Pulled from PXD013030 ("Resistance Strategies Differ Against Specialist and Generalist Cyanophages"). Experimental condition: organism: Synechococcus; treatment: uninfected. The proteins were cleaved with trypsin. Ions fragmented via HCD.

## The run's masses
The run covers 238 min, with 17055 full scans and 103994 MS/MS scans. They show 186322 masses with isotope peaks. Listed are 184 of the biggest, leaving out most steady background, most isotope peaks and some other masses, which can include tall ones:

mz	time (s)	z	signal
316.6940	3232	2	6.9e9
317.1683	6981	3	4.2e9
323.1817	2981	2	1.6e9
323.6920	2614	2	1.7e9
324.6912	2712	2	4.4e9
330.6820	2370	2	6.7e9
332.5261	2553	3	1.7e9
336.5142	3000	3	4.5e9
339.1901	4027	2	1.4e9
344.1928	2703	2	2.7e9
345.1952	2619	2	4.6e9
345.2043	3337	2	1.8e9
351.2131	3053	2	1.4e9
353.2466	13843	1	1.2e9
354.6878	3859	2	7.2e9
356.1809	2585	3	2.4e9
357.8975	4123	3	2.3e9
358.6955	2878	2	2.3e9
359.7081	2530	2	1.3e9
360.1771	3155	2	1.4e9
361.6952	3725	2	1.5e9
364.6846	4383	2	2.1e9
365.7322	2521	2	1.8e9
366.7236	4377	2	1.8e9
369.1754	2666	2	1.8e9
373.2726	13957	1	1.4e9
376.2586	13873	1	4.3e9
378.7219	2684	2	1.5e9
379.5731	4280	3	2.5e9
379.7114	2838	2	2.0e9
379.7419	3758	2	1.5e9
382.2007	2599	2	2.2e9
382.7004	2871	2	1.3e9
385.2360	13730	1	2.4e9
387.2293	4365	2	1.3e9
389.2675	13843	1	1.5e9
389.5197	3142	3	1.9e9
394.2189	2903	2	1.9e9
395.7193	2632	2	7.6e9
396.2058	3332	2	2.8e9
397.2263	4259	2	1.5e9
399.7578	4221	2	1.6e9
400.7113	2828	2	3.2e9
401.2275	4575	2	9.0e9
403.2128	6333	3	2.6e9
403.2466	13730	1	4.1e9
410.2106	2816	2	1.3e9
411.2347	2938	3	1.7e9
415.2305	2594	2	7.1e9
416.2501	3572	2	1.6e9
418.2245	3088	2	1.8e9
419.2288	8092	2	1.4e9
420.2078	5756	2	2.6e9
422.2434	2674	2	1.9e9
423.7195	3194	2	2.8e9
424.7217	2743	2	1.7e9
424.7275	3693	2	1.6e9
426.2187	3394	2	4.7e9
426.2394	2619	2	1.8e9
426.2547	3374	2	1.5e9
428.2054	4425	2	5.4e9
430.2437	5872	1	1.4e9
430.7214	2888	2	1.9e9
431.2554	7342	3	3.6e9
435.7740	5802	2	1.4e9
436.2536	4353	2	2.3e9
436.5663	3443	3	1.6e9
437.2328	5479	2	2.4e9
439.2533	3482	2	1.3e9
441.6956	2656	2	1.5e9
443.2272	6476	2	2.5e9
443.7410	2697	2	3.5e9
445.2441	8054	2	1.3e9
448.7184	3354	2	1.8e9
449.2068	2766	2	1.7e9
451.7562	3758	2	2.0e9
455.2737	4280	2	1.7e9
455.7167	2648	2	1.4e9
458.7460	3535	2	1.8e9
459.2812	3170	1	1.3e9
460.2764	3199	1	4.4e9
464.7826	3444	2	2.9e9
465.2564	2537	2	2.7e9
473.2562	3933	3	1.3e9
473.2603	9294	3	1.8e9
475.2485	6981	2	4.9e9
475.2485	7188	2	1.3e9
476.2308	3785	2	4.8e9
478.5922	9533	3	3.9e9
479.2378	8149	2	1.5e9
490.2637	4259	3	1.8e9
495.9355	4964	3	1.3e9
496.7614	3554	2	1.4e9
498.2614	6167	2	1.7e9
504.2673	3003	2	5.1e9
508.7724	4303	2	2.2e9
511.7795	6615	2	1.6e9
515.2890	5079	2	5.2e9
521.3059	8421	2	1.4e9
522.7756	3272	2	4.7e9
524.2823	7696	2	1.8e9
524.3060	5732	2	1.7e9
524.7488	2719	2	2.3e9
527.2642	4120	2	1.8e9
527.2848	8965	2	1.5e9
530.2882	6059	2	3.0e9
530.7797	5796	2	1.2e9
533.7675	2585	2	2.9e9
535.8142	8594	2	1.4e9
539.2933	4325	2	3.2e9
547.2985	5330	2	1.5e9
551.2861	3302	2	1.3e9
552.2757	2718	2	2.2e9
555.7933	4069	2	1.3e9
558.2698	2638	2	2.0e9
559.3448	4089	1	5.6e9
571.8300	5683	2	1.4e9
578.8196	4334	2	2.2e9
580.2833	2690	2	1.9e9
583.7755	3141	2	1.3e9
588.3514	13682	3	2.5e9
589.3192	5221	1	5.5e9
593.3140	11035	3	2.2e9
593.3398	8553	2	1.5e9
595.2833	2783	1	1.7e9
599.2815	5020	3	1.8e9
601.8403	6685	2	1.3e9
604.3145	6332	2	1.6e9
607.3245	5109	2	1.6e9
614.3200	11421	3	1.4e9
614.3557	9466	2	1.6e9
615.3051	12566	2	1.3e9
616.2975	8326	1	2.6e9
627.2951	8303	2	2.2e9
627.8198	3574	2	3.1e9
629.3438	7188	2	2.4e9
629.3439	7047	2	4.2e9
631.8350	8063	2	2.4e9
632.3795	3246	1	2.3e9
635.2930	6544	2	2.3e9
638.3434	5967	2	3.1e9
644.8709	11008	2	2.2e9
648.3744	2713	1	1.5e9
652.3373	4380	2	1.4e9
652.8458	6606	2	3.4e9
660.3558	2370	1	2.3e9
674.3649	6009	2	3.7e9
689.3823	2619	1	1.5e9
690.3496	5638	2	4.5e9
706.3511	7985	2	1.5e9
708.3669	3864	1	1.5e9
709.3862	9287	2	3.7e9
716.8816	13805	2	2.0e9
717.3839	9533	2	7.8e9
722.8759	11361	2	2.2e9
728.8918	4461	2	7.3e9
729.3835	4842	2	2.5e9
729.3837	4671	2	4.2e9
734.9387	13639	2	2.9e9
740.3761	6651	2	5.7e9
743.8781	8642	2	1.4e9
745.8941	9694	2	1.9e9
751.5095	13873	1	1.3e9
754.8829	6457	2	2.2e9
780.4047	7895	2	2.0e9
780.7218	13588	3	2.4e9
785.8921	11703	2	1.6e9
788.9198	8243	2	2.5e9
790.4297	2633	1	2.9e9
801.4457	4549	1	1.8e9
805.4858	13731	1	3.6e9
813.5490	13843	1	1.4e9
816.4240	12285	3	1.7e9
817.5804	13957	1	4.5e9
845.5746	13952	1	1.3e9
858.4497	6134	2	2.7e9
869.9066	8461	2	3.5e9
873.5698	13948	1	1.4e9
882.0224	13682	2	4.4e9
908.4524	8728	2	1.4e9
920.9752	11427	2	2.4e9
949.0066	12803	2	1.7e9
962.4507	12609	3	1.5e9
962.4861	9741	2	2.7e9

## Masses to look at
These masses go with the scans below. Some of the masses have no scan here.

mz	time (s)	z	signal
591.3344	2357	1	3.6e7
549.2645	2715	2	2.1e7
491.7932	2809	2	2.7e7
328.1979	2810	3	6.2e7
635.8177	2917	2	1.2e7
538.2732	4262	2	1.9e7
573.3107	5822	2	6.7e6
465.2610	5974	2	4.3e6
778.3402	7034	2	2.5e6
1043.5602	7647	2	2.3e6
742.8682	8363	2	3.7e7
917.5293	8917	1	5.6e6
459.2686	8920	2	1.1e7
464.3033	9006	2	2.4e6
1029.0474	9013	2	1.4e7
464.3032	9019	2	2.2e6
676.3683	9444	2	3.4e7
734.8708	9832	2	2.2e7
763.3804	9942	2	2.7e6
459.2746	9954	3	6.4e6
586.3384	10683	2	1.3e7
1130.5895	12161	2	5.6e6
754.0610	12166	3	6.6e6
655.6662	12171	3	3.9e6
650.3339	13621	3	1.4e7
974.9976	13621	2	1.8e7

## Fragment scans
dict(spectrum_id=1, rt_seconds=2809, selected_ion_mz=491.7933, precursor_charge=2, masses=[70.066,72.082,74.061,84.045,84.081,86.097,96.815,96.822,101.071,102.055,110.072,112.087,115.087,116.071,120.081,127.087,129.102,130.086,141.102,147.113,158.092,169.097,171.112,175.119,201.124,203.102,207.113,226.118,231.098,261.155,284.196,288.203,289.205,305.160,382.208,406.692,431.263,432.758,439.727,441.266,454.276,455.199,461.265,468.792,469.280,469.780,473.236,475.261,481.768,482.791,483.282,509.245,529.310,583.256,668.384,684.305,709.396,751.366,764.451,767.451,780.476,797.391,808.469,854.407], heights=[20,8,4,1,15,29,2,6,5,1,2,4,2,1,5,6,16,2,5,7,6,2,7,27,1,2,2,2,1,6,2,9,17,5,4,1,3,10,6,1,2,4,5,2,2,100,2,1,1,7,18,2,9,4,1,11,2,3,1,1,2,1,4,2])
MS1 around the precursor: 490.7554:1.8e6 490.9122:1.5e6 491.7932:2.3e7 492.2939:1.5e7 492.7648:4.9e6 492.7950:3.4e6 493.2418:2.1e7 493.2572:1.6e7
Candidate: TPVRPSAVR
Conf.: 95%
Alternatives: none found
Fragment assignments:
175.12: y1 +R
529.31: y5
441.27: y8 2+ +PVR
454.28: b4
709.40: b7 +PSA
808.47: b8 +V
158.09: y1-NH3
668.38: y6-NH3
767.45: y7-NH3
432.76: y8-NH3 2+
74.06: a1
171.11: a2
780.48: a8
482.79: precursor-H2O 2+
483.28: precursor-NH3 2+
70.07: immonium P
72.08: immonium V
112.09: immonium R-NH3

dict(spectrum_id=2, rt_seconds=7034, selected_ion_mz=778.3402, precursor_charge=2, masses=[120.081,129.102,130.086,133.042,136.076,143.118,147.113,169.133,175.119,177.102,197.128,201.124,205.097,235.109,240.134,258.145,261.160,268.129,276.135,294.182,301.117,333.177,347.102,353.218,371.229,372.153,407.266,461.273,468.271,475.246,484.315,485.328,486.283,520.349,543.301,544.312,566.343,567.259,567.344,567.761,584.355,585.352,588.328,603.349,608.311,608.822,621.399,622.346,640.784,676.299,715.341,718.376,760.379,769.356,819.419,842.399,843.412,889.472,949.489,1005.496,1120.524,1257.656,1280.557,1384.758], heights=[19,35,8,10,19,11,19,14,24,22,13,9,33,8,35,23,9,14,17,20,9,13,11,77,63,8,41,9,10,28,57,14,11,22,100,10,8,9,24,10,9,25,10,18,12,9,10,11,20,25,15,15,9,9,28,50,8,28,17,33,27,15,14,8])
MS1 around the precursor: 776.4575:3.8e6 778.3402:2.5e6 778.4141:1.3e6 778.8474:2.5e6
Candidate: GFAC[Carbamidomethyl]DWTDAAKGEK
Conf.: 90%
Alternatives: none found
Fragment assignments:
147.11: y1 +K
333.18: y3 +GE
461.27: y4 +K
603.35: y6 +AA
718.38: y7 +D
819.42: y8 +T
1005.50: y9 +W
1120.52: y10 +D
676.30: y12 2+ +AC[Carbamidomethyl]
205.10: b2 +GF
276.14: b3 +A
1280.56: b12
640.78: b12 2+
129.10: y1-H2O
130.09: y1-NH3
258.15: y2-H2O
177.10: a2
347.10: internal-AC[Carbamidomethyl]D
120.08: immonium F
133.04: immonium C(cam)

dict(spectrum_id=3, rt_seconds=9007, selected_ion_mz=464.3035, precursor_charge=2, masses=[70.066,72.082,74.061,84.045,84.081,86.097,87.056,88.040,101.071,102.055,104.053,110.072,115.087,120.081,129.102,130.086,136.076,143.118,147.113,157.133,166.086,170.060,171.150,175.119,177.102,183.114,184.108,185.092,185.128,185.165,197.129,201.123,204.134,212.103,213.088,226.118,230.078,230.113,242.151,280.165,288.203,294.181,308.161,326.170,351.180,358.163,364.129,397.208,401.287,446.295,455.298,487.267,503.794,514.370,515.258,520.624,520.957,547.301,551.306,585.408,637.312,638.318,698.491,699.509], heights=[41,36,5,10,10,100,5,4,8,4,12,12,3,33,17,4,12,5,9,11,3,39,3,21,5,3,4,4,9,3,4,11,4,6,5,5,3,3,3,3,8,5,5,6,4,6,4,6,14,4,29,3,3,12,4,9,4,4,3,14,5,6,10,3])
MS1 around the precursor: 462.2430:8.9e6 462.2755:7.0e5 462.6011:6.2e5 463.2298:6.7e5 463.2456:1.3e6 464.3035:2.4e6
Candidate: QTLAILLR
Conf.: 99%
Alternatives: none found
Fragment assignments:
175.12: y1 +R
288.20: y2 +L
401.29: y3 +L
514.37: y4 +I
585.41: y5 +A
698.49: y6 +L
230.11: b2 +QT
212.10: b2-H2O
213.09: b2-NH3
326.17: b3-NH3
397.21: b4-NH3
101.07: a1
455.30: precursor-H2O 2+
74.06: immonium T
84.05: immonium Q-NH3
86.10: immonium L/I

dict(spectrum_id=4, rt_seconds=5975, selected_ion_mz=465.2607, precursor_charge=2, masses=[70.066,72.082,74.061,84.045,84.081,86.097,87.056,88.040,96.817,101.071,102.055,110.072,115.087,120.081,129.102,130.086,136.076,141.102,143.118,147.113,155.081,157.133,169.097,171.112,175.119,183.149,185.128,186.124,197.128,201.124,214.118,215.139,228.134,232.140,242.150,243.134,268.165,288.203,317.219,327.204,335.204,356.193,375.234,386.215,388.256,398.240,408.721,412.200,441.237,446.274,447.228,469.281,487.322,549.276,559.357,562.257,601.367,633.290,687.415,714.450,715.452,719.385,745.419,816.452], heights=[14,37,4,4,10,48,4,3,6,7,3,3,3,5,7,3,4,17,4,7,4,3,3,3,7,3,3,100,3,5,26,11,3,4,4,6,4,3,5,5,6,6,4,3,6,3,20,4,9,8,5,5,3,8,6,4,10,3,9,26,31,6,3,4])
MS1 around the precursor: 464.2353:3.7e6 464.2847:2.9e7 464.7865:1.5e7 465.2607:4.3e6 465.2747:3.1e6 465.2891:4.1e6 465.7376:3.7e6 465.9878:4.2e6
Candidate: LPGIYGPGR
Conf.: 80%
Alternatives: none found
Fragment assignments:
175.12: y1 +R
232.14: y2 +G
386.22: y4 +GP
549.28: y5 +Y
719.39: y7 +GI
408.72: y8 2+ +P
268.17: b3 +LPG
183.15: a2
70.07: immonium P
86.10: immonium L/I
136.08: immonium Y
Probably mixed in: LEQLASLR, charge 2, m/z 465.28; its peaks: b2 243.13, y2 288.20, y3 375.23, y4 446.27, y5 559.36, y6 687.42, y7 816.45

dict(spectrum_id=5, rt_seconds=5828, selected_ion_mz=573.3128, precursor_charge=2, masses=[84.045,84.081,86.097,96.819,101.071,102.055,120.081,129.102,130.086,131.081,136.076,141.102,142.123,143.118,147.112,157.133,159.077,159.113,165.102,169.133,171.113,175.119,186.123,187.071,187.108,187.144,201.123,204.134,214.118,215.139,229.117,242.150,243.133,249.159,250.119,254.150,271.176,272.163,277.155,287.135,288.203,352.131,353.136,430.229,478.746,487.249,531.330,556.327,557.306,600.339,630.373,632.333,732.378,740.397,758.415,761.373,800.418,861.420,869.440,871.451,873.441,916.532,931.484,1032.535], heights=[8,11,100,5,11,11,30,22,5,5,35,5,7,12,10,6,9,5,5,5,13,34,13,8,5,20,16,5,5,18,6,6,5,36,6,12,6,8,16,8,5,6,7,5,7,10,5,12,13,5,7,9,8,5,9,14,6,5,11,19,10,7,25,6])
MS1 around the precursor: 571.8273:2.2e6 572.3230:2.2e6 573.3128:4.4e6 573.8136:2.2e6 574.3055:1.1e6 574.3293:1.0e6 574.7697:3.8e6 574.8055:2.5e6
Candidate: LTGLEQESLR
Conf.: 99%
Alternatives: none found
Fragment assignments:
175.12: y1 +R
288.20: y2 +L
632.33: y5 +QES
761.37: y6 +E
931.48: y8 +GL
1032.54: y9 +T
215.14: b2 +LT
272.16: b3 +G
271.18: y2-NH3
487.25: y4-NH3
254.15: b3-H2O
187.14: a2
84.05: immonium E-H2O
86.10: immonium L/I
101.07: immonium Q
102.06: immonium E

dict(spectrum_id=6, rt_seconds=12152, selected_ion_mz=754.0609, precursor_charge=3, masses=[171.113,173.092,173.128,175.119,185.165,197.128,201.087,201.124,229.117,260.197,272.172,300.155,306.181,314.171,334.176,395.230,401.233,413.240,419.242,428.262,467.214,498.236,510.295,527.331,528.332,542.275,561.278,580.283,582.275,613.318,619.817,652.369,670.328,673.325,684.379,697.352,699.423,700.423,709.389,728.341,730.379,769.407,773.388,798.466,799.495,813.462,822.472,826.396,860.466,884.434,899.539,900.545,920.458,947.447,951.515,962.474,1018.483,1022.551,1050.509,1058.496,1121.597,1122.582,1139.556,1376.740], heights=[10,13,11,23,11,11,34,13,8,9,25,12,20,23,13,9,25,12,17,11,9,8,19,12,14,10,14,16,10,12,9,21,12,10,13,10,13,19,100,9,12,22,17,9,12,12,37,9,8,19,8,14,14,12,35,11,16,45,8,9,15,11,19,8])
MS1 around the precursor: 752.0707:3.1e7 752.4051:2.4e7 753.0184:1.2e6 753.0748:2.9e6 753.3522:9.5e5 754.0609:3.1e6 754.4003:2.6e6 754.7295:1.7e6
Candidate: EALVEAGVDPSAVAEIGAASYLK
Conf.: 98%
Alternatives: none found
Fragment assignments:
260.20: y2 +LK
510.30: y4 +SY
652.37: y6 +AA
709.39: y7 +G
822.47: y8 +I
951.52: y9 +E
1022.55: y10 +A
1376.74: y14
201.09: b2 +EA
314.17: b3 +L
413.24: b4 +V
613.32: b6 +EA
769.41: b8 +GV
884.43: b9 +D
1139.56: b12 +PSA
395.23: b4-H2O
1050.51: b11-H2O
173.09: a2
171.11: internal-AV
201.12: internal-VE-CO
229.12: internal-VE
300.16: internal-VEA

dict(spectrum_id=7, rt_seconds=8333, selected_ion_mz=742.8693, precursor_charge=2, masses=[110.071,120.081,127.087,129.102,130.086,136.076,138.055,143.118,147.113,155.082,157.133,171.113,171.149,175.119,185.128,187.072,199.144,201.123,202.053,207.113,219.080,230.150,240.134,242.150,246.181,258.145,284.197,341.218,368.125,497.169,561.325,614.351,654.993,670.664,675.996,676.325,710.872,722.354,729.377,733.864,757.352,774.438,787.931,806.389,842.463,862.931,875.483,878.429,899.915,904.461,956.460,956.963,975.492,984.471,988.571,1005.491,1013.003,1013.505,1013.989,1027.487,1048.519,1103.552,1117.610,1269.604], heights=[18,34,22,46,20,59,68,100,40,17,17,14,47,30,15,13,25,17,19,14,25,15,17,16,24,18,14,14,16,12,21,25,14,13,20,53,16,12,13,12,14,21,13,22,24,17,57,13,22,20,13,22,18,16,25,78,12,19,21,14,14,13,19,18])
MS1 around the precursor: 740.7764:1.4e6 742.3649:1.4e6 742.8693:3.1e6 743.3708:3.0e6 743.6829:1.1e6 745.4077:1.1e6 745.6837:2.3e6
Candidate: YGM[Oxidation]ELTNVSDIVK
Conf.: 99%
Alternatives: none found
Fragment assignments:
147.11: y1 +K
246.18: y2 +V
561.33: y5 +SDI
774.44: y7 +NV
875.48: y8 +T
988.57: y9 +L
1117.61: y10 +E
368.13: b3 +YGM[Oxidation]
497.17: b4 +E
129.10: y1-H2O
130.09: y1-NH3
710.87: precursor-CH4SO 2+
733.86: precursor-H2O 2+
136.08: immonium Y

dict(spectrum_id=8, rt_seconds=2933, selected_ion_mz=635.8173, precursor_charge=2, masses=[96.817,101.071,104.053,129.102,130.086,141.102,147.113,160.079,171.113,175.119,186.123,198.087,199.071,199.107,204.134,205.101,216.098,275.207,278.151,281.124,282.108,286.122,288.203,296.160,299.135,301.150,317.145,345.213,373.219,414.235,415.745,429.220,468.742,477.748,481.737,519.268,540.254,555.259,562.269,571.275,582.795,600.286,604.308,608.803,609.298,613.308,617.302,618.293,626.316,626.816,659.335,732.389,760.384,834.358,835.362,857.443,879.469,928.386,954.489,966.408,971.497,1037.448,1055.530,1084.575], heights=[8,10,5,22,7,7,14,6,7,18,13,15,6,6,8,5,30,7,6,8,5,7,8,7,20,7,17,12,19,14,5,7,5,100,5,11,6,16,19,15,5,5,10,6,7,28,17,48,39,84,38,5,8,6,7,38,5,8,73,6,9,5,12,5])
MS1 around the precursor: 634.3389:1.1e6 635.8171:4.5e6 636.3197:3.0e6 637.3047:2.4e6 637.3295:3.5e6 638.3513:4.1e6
Candidate: QSTPPTPGQTEK
Conf.: 99%
Alternatives: none found
Fragment assignments:
147.11: y1 +K
659.34: y6
760.38: y7 +T
857.44: y8 +P
429.22: y8 2+
954.49: y9 +P
477.75: y9 2+
1055.53: y10 +T
216.10: b2 +QS
317.15: b3 +T
129.10: y1-H2O
130.09: y1-NH3
468.74: y9-H2O 2+
519.27: y10-H2O 2+
198.09: b2-H2O
199.07: b2-NH3
299.14: b3-H2O
101.07: a1
626.82: precursor-H2O 2+
171.11: internal-TP-CO
199.11: internal-TP
278.15: internal-TPP-H2O
296.16: internal-TPP

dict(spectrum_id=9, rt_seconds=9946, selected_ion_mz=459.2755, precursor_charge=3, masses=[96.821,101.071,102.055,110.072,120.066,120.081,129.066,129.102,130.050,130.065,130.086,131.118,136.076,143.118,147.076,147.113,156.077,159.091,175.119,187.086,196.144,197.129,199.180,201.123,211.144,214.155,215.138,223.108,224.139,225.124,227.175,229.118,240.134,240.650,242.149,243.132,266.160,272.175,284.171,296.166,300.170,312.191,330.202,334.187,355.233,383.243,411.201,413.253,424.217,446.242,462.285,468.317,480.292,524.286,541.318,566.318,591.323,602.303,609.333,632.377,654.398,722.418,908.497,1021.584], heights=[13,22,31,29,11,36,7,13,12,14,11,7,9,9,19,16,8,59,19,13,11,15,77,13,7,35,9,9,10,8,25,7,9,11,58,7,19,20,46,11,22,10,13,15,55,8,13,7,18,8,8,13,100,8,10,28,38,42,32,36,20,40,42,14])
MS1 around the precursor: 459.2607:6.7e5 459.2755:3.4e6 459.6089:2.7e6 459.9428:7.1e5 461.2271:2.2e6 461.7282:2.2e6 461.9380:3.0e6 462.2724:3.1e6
Candidate: LLQIWIEPVHK
Conf.: 99%
Alternatives: none found
Fragment assignments:
147.11: y1 +K
284.17: y2 +H
383.24: y3 +V
480.29: y4 +P
240.65: y4 2+
609.33: y5 +E
722.42: y6 +I
908.50: y7 +W
1021.58: y8 +I
227.18: b2 +LL
355.23: b3 +Q
468.32: b4 +I
654.40: b5 +W
129.10: y1-H2O
130.09: y1-NH3
266.16: y2-H2O
462.29: y4-H2O
591.32: y5-H2O
296.17: y5-H2O 2+
446.24: y7-NH3 2+
566.32: y9-H2O 2+
199.18: a2
197.13: internal-PV
214.16: internal-LQ-CO
215.14: internal-IE-CO
225.12: internal-IE-H2O
242.15: internal-LQ
243.13: internal-IE
272.18: internal-IW-CO
300.17: internal-IW
334.19: internal-PVH
413.25: internal-IWI
101.07: immonium Q
102.06: immonium E
110.07: immonium H
159.09: immonium W

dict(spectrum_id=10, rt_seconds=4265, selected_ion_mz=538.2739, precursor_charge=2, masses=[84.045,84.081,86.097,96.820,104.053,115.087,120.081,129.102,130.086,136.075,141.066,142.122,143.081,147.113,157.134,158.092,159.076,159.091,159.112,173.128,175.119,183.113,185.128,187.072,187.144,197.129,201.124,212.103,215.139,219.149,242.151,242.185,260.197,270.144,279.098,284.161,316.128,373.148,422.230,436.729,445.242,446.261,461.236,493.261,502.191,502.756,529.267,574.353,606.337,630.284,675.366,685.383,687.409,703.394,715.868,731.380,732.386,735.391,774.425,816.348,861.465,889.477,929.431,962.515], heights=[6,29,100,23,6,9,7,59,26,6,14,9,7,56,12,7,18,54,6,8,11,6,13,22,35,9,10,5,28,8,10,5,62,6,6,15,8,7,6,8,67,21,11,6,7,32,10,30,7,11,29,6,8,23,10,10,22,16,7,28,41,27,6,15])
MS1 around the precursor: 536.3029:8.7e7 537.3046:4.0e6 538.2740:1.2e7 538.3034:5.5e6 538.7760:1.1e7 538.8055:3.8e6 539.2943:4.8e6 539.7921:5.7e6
Candidate: ADWEKGEIK
Conf.: 99%
Alternatives: none found
Fragment assignments:
147.11: y1 +K
260.20: y2 +I
446.26: y4 +GE
574.35: y5 +K
703.39: y6 +E
889.48: y7 +W
445.24: y7 2+
502.76: y8 2+ +D
187.07: b2 +AD
373.15: b3 +W
502.19: b4 +E
630.28: b5 +K
816.35: b7 +GE
929.43: b8 +I
129.10: y1-H2O
130.09: y1-NH3
242.19: y2-H2O
685.38: y6-H2O
436.73: y7-NH3 2+
159.08: a2
529.27: precursor-H2O 2+
316.13: internal-WE
84.05: immonium E-H2O
84.08: immonium K-NH3
86.10: immonium L/I
159.09: immonium W

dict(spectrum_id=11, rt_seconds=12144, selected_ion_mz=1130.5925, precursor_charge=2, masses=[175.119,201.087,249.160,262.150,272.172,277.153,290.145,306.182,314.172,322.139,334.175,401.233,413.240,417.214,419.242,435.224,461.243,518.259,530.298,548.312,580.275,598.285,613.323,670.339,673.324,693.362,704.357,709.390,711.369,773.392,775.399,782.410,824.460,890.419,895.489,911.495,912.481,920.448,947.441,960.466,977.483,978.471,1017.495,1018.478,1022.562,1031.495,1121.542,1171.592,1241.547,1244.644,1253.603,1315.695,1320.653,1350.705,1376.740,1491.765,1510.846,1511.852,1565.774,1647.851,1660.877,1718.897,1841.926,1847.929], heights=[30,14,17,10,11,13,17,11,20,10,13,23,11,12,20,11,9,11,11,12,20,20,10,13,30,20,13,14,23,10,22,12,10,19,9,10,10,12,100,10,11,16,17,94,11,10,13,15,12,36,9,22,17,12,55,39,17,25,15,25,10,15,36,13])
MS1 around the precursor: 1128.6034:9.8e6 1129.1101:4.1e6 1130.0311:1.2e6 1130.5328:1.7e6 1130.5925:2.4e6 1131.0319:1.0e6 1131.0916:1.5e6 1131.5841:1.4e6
Same neutral mass as scan 6, in a different charge state and at about the same time. The peaks in common include scan 6's b2, b3, b4, b6, y7, y10 and y14.
Candidate: EALVEAGVDPSAVAEIGAASYLK
Conf.: 90%
Alternatives: none found
Fragment assignments:
709.39: y7
1022.56: y10 +AEI
1376.74: y14
1491.77: y15 +D
1647.85: y17 +GV
1718.90: y18 +A
1847.93: y19 +E
201.09: b2 +EA
314.17: b3 +L
413.24: b4 +V
613.32: b6 +EA
670.34: b7 +G
1121.54: b12-H2O
322.14: internal-ASY
435.22: internal-ASYL

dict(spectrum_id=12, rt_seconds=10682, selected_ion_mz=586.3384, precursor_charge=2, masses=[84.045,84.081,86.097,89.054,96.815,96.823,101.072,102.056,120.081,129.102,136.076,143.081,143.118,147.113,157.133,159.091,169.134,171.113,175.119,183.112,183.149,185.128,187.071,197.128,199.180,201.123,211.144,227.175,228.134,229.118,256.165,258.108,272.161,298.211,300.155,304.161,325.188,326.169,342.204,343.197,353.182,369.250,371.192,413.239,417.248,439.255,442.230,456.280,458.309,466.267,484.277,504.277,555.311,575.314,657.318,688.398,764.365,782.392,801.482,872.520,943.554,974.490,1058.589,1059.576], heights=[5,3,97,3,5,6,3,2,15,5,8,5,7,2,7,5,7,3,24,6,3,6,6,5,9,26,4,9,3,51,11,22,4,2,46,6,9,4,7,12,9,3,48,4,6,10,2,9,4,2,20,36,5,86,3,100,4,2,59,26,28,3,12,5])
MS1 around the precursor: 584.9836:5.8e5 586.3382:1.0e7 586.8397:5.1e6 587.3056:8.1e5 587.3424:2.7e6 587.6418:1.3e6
Candidate: LDAALLASLER
Conf.: 99%
Alternatives: none found
Fragment assignments:
175.12: y1 +R
304.16: y2 +E
417.25: y3 +L
504.28: y4 +S
575.31: y5 +A
688.40: y6 +L
801.48: y7 +L
872.52: y8 +A
943.55: y9 +A
1058.59: y10 +D
229.12: b2 +LD
300.16: b3 +A
371.19: b4 +A
484.28: b5 +L
353.18: b4-H2O
466.27: b5-H2O
201.12: a2
272.16: a3
343.20: a4
456.28: a5
143.08: internal-AA
157.13: internal-AL-CO
185.13: internal-AL
187.07: internal-DA
199.18: internal-LL-CO
227.18: internal-LL
256.17: internal-AAL
258.11: internal-DAA
298.21: internal-ALL
369.25: internal-AALL
84.05: immonium E-H2O
86.10: immonium L/I
102.06: immonium E

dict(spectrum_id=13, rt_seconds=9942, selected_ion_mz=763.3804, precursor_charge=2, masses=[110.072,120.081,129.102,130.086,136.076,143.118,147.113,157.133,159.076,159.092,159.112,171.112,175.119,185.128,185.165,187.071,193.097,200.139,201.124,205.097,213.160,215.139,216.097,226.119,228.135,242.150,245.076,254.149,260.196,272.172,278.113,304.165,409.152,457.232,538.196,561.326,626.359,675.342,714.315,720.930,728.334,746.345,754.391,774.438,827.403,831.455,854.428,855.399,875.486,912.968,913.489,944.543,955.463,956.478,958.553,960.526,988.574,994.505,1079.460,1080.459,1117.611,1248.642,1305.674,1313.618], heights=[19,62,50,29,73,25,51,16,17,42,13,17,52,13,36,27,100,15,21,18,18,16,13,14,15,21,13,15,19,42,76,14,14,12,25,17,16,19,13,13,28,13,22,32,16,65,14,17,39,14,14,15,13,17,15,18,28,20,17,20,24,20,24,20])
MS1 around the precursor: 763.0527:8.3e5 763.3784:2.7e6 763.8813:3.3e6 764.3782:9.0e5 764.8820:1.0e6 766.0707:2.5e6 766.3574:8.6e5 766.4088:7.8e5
Compared with scan 7, this peptide measures about 41.02 Da heavier. The peaks in common include scan 7's y1, y5, y7, y8, y9 and y10. Shifted by that mass: that scan's b3 to 409.15, b4 to 538.20.
Candidate: [Carbamidomethyl]-YGMELTNVSDIVK
Conf.: 85%
Alternatives: none found
Fragment assignments:
147.11: y1 +K
561.33: y5
774.44: y7 +NV
875.49: y8 +T
988.57: y9 +L
1117.61: y10 +E
1248.64: y11 +M
1305.67: y12 +G
278.11: b2 +[Carbamidomethyl]-YG
409.15: b3 +M
538.20: b4 +E
129.10: y1-H2O
130.09: y1-NH3
193.10: a1
136.08: immonium Y

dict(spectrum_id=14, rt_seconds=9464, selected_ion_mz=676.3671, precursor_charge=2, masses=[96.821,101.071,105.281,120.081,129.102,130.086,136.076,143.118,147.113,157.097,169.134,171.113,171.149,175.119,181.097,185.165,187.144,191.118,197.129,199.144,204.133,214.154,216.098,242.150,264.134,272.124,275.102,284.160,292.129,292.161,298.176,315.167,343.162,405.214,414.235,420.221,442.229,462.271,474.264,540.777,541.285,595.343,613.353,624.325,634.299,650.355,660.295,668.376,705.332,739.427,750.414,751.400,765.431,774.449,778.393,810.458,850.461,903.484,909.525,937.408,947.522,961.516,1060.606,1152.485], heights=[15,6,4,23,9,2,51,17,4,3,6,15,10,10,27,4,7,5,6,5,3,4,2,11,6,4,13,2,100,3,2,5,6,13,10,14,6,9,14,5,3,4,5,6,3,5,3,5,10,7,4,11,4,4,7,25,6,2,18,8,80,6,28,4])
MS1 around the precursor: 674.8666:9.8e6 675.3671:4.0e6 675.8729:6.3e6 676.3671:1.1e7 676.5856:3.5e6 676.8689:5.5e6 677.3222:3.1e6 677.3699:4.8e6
Candidate: YQLPVTTTLMGK
Conf.: 99%
Alternatives: none found
Fragment assignments:
147.11: y1 +K
204.13: y2 +G
650.36: y6
751.40: y7 +T
850.46: y8 +V
947.52: y9 +P
474.26: y9 2+
1060.61: y10 +L
292.13: b2 +YQ
405.21: b3 +L
129.10: y1-H2O
130.09: y1-NH3
275.10: b2-NH3
264.13: a2
169.13: internal-PV-CO
197.13: internal-PV
214.15: internal-QL-CO
242.15: internal-QL
298.18: internal-PVT
613.35: internal-PVTTTL
101.07: immonium Q
136.08: immonium Y

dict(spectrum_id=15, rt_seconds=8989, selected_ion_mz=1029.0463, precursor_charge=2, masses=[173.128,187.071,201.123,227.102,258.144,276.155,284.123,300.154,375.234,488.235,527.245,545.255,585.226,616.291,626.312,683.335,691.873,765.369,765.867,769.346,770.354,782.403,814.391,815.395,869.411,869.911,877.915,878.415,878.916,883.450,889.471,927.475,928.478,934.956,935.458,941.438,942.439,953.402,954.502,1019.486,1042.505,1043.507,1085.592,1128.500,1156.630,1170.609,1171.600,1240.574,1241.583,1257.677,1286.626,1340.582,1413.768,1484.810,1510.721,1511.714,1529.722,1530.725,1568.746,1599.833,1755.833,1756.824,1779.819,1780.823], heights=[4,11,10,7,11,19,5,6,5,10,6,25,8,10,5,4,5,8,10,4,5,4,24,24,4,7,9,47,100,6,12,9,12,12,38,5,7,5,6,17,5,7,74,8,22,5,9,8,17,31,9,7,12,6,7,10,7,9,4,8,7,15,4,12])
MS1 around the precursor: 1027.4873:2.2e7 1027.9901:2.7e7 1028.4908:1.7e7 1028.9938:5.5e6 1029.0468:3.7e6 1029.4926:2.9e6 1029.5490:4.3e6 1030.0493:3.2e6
Candidate: TVVSADAK[Formyl]TAPVGGSELASLR
Conf.: 40%
Alternatives: none found
Fragment assignments:
375.23: y3 +SLR
889.47: y9
1085.59: y11 +PV
1156.63: y12 +A
1257.68: y13 +T
1413.77: y14 +K[Formyl]
1484.81: y15 +A
1599.83: y16 +D
201.12: b2 +TV
626.31: b7-H2O
782.40: b8-H2O
883.45: b9-H2O
173.13: a2
258.14: internal-VSA
527.25: internal-PVGGSE

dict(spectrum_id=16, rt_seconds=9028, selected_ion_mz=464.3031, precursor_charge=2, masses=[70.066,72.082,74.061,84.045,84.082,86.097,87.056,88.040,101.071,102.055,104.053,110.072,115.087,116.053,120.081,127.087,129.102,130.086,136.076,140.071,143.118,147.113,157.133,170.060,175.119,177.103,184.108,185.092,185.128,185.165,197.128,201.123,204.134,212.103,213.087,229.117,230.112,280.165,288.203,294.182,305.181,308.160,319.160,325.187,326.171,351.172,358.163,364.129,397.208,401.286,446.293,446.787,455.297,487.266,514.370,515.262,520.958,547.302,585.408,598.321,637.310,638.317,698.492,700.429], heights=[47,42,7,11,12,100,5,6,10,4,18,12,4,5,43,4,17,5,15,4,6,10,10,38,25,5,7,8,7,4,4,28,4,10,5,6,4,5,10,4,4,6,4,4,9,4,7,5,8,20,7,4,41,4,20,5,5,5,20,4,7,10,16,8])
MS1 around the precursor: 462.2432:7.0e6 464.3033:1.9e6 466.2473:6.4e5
Same precursor as scan 3 and at about the same time. The peaks in common include scan 3's b2, y1, y2, y3, y4, y5 and y6.
Candidate: QTLAILLR
Conf.: 99%
Alternatives: none found
Fragment assignments:
175.12: y1 +R
288.20: y2 +L
401.29: y3 +L
514.37: y4 +I
585.41: y5 +A
698.49: y6 +L
230.11: b2 +QT
212.10: b2-H2O
213.09: b2-NH3
325.19: b3-H2O
326.17: b3-NH3
397.21: b4-NH3
101.07: a1
455.30: precursor-H2O 2+
74.06: immonium T
84.05: immonium Q-NH3
86.10: immonium L/I

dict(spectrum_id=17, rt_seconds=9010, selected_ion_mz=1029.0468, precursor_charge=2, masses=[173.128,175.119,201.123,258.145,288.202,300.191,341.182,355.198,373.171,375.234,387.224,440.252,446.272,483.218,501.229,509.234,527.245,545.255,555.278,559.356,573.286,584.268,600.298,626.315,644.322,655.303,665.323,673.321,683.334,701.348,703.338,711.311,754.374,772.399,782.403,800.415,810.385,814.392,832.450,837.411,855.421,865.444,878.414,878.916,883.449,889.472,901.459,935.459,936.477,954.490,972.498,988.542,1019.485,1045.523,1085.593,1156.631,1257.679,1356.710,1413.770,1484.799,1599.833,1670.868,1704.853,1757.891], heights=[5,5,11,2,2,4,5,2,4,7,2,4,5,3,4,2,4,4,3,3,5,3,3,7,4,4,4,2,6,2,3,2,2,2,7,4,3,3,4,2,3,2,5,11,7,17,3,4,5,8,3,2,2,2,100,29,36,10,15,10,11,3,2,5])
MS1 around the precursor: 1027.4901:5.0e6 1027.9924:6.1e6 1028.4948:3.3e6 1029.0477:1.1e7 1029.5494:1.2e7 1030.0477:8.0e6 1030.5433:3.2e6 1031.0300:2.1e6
Candidate: TVVSADAK[Formyl]TAPVGGSELASLR
Conf.: 90%
Alternatives: none found
Fragment assignments:
175.12: y1 +R
288.20: y2 +L
375.23: y3 +S
446.27: y4 +A
559.36: y5 +L
832.45: y8 +GSE
889.47: y9 +G
988.54: y10 +V
1085.59: y11 +P
1156.63: y12 +A
1257.68: y13 +T
1413.77: y14 +K[Formyl]
1484.80: y15 +A
1599.83: y16 +D
1670.87: y17 +A
1757.89: y18 +S
201.12: b2 +TV
300.19: b3 +V
387.22: b4 +S
573.29: b6 +AD
644.32: b7 +A
800.42: b8 +K[Formyl]
901.46: b9 +T
972.50: b10 +A
440.25: b5-H2O
555.28: b6-H2O
626.32: b7-H2O
782.40: b8-H2O
883.45: b9-H2O
954.49: b10-H2O
173.13: a2
258.15: internal-K[Formyl]T
373.17: internal-VSAD
527.25: internal-PVGGSE

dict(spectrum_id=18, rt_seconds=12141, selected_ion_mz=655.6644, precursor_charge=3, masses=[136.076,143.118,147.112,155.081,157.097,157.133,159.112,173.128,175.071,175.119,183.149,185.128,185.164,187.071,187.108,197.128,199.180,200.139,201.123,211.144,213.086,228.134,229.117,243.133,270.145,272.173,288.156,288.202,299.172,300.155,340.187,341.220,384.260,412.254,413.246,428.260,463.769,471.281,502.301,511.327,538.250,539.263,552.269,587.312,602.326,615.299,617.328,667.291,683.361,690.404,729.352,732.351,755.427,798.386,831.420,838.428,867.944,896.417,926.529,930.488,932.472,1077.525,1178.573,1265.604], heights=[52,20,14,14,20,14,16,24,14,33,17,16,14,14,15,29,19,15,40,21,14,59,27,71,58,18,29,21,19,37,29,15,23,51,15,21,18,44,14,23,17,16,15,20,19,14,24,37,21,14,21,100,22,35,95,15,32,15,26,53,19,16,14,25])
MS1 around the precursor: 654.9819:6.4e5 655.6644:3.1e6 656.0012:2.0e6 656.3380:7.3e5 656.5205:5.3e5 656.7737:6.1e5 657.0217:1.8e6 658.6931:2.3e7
Candidate: SSIIDALSTM[Oxidation]VVDDNQLK
Conf.: 99%
Alternatives: none found
Fragment assignments:
147.11: y1 +K
502.30: y4 +NQL
617.33: y5 +D
732.35: y6 +D
831.42: y7 +V
930.49: y8 +V
1077.53: y9 +M[Oxidation]
539.26: y9 2+
1178.57: y10 +T
1265.60: y11 +S
175.07: b2 +SS
288.16: b3 +I
270.15: b3-H2O
300.16: internal-IDA

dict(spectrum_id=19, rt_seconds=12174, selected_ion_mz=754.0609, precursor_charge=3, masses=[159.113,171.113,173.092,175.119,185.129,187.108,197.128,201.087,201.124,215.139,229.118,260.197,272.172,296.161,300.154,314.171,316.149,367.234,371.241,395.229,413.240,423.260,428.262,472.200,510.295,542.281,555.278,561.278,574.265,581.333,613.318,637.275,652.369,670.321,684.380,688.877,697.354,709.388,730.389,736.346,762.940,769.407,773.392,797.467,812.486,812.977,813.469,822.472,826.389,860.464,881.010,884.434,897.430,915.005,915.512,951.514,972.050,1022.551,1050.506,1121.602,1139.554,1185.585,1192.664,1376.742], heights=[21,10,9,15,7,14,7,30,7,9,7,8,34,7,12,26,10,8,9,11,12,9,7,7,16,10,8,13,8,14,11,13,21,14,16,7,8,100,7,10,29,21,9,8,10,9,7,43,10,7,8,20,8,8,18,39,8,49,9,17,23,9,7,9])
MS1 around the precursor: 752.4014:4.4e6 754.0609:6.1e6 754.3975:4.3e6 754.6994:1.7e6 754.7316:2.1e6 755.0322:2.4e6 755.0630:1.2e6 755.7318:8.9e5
Same precursor as scan 6 and at about the same time. The peaks in common include that scan's y2, y4, y6, y7, y8, y9, y10 and y14.
Candidate: EALVEAGVDPSAVAEIGAASYLK
Conf.: 99%
Alternatives: none found
Fragment assignments:
260.20: y2 +LK
423.26: y3 +Y
510.30: y4 +S
581.33: y5 +A
652.37: y6 +A
709.39: y7 +G
822.47: y8 +I
951.51: y9 +E
1022.55: y10 +A
1192.66: y12 +AV
1376.74: y14 +PS
688.88: y14 2+
201.09: b2 +EA
314.17: b3 +L
413.24: b4 +V
542.28: b5 +E
613.32: b6 +A
769.41: b8 +GV
884.43: b9 +D
1139.55: b12 +PSA
296.16: b3-H2O
395.23: b4-H2O
1050.51: b11-H2O
173.09: a2
171.11: internal-AV
185.13: internal-AL
201.12: internal-VE-CO
229.12: internal-VE
300.15: internal-VEA
555.28: internal-PSAVAE

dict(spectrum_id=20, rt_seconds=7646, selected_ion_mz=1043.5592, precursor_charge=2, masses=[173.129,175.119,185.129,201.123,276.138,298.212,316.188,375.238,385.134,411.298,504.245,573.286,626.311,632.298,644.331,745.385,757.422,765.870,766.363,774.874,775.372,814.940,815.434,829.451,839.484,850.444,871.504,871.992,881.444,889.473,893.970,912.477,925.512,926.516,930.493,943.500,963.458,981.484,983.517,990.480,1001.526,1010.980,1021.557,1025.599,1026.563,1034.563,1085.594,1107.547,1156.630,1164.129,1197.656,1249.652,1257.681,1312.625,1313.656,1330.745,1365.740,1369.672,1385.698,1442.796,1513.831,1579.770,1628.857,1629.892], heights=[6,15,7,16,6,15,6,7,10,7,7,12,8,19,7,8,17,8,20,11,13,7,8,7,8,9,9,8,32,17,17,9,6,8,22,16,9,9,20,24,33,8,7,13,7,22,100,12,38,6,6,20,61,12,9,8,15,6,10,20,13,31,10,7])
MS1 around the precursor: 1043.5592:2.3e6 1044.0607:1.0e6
Compared with scan 17, this peptide measures about 29.02 Da heavier. The peaks in common include that scan's b6, b7, y1, y3, y9, y11, y12 and y13. Shifted by that mass: that scan's b8 to 829.45, b9 to 930.49, b10 to 1001.53, y14 to 1442.80, y15 to 1513.83.
Candidate: TVVSADAK[Carbamidomethyl]TAPVGGSELASLR
Conf.: 90%
Alternatives: none found
Fragment assignments:
175.12: y1 +R
375.24: y3 +SL
889.47: y9
1085.59: y11 +PV
1156.63: y12 +A
1257.68: y13 +T
1442.80: y14 +K[Carbamidomethyl]
1513.83: y15 +A
757.42: y15 2+
1628.86: y16 +D
814.94: y16 2+
850.44: y17 2+ +A
893.97: y18 2+ +S
943.50: y19 2+ +V
201.12: b2 +TV
573.29: b6
644.33: b7 +A
829.45: b8 +K[Carbamidomethyl]
930.49: b9 +T
1001.53: b10 +A
1197.66: b12 +PV
815.43: y8-NH3
626.31: b7-H2O
912.48: b9-H2O
983.52: b10-H2O
173.13: a2
1034.56: precursor-H2O 2+
185.13: internal-LA

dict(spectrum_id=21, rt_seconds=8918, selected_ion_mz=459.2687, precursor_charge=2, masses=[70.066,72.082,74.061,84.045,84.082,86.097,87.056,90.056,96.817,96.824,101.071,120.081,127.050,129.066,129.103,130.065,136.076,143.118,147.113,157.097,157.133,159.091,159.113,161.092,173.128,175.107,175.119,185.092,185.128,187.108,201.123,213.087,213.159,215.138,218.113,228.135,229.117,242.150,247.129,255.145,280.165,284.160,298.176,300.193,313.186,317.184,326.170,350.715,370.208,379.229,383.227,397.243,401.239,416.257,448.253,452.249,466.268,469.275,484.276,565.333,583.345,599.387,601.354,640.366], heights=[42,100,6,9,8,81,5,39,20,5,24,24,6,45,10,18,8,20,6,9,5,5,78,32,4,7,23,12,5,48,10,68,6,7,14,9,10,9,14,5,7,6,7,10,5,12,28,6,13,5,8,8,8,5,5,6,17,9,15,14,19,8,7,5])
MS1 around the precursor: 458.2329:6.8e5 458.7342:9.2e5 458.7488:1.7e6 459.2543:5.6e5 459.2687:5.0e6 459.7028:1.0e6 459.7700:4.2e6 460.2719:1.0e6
Candidate: SVITTVVGAA
Conf.: 99%
Alternatives: none found
Fragment assignments:
90.06: y1 +A
161.09: y2 +A
218.11: y3 +G
317.18: y4 +V
187.11: b2 +SV
300.19: b3 +I
401.24: b4 +T
601.35: b6 +TV
383.23: b4-H2O
484.28: b5-H2O
583.35: b6-H2O
159.11: a2
101.07: internal-GA-CO
129.07: internal-GA
129.10: internal-VG-CO
157.10: internal-VG
173.13: internal-TV-CO
201.12: internal-TV
213.16: internal-VI
215.14: internal-IT
228.14: internal-VGA
72.08: immonium V
74.06: immonium T
86.10: immonium L/I

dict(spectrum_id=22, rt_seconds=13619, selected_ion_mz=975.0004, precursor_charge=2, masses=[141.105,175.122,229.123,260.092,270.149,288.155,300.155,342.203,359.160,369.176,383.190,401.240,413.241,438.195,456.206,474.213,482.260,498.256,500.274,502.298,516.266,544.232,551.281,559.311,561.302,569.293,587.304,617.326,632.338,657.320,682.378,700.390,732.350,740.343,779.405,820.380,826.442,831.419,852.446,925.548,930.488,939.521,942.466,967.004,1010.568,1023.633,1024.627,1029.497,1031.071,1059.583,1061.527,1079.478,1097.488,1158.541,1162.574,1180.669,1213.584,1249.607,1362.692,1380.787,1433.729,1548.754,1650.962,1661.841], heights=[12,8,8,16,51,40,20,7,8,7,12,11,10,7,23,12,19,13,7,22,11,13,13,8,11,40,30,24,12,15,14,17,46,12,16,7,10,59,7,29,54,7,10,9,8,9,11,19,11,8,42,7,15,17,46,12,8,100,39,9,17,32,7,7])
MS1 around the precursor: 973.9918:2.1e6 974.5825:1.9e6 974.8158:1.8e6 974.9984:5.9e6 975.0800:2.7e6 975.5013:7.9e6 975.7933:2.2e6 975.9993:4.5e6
Compared with scan 18, this peptide measures about 15.99 Da lighter. Recurring here: scan 18's b3, y4, y5, y6, y7 and y8. Moved by the same mass: scan 18's y9 to 1061.53, y10 to 1162.57, y11 to 1249.61.
Candidate: SSIIDALSTMVVDDNQLK
Conf.: 99%
Alternatives: none found
Fragment assignments:
502.30: y4
617.33: y5 +D
732.35: y6 +D
831.42: y7 +V
930.49: y8 +V
1061.53: y9 +M
1162.57: y10 +T
1249.61: y11 +S
1362.69: y12 +L
1433.73: y13 +A
1548.75: y14 +D
1661.84: y15 +I
288.16: b3 +SSI
401.24: b4 +I
516.27: b5 +D
587.30: b6 +A
700.39: b7 +L
498.26: b5-H2O
569.29: b6-H2O
682.38: b7-H2O
559.31: a6
300.16: internal-IDA
342.20: internal-IID
413.24: internal-IIDA
Probably mixed in: TPGHPETFETPGVEVTTGPLGAGISNAVGLAIAESHLAAK, charge 4, m/z 975.01; its peaks: y8 826.44, y9 939.52, y10 1010.57, b10 1097.49, y12 1180.67

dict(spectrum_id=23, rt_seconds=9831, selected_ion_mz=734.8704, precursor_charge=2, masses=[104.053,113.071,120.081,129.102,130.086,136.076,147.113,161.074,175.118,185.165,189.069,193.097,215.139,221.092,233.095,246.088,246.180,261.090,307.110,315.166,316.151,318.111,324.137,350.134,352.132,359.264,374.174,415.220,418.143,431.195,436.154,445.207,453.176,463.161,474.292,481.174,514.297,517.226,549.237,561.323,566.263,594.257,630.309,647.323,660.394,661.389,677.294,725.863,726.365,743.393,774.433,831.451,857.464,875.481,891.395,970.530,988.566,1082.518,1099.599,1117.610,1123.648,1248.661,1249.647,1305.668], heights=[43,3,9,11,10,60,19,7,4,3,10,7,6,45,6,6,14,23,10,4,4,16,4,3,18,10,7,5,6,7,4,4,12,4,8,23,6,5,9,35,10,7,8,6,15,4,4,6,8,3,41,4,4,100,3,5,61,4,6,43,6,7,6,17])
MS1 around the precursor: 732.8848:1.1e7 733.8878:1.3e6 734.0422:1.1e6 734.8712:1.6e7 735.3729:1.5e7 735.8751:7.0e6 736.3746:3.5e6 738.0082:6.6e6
Against scan 13, this peptide measures about 57.02 Da lighter. Recurring here: that scan's y1, y5, y7, y8, y9, y10 and y12. Shifted by that mass: scan 13's b2 to 221.09, b3 to 352.13, b4 to 481.17.
Candidate: YGMELTNVSDIVK
Conf.: 99%
Alternatives: none found
Fragment assignments:
147.11: y1 +K
246.18: y2 +V
359.26: y3 +I
474.29: y4 +D
561.32: y5 +S
660.39: y6 +V
774.43: y7 +N
875.48: y8 +T
988.57: y9 +L
1117.61: y10 +E
1305.67: y12 +GM
221.09: b2 +YG
352.13: b3 +M
481.17: b4 +E
594.26: b5 +L
129.10: y1-H2O
130.09: y1-NH3
857.46: y8-H2O
1099.60: y10-H2O
463.16: b4-H2O
677.29: b6-H2O
891.40: b8-NH3
193.10: a2
324.14: a3
453.18: a4
566.26: a5
725.86: precursor-H2O 2+
161.07: internal-GM-CO
189.07: internal-GM
215.14: internal-LT
233.10: internal-ME-CO
261.09: internal-ME
315.17: internal-TNV
316.15: internal-SDI
318.11: internal-GME
374.17: internal-MEL
415.22: internal-VSDI
431.20: internal-GMEL
104.05: immonium M
136.08: immonium Y
726.37: precursor-H2O 2+ M+1

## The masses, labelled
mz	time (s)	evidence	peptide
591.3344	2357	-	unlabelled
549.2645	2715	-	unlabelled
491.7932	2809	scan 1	TPVRPSAVR
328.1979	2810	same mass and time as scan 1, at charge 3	TPVRPSAVR
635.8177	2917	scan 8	QSTPPTPGQTEK
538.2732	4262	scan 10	ADWEKGEIK
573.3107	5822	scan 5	LTGLEQESLR
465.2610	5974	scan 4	LPGIYGPGR (uncertain)
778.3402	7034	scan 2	GFAC[Carbamidomethyl]DWTDAAKGEK
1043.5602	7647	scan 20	TVVSADAK[Carbamidomethyl]TAPVGGSELASLR
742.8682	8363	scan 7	YGM[Oxidation]ELTNVSDIVK
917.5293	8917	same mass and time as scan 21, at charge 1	SVITTVVGAA
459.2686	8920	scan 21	SVITTVVGAA
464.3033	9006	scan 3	QTLAILLR
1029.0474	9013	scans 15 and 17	TVVSADAK[Formyl]TAPVGGSELASLR
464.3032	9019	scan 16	QTLAILLR
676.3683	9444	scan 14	YQLPVTTTLMGK
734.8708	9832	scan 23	YGMELTNVSDIVK
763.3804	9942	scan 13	[Carbamidomethyl]-YGMELTNVSDIVK
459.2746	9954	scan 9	LLQIWIEPVHK
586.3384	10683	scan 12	LDAALLASLER
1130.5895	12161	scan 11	EALVEAGVDPSAVAEIGAASYLK
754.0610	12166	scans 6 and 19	EALVEAGVDPSAVAEIGAASYLK
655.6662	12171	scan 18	SSIIDALSTM[Oxidation]VVDDNQLK
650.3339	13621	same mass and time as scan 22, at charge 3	SSIIDALSTMVVDDNQLK
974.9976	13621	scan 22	SSIIDALSTMVVDDNQLK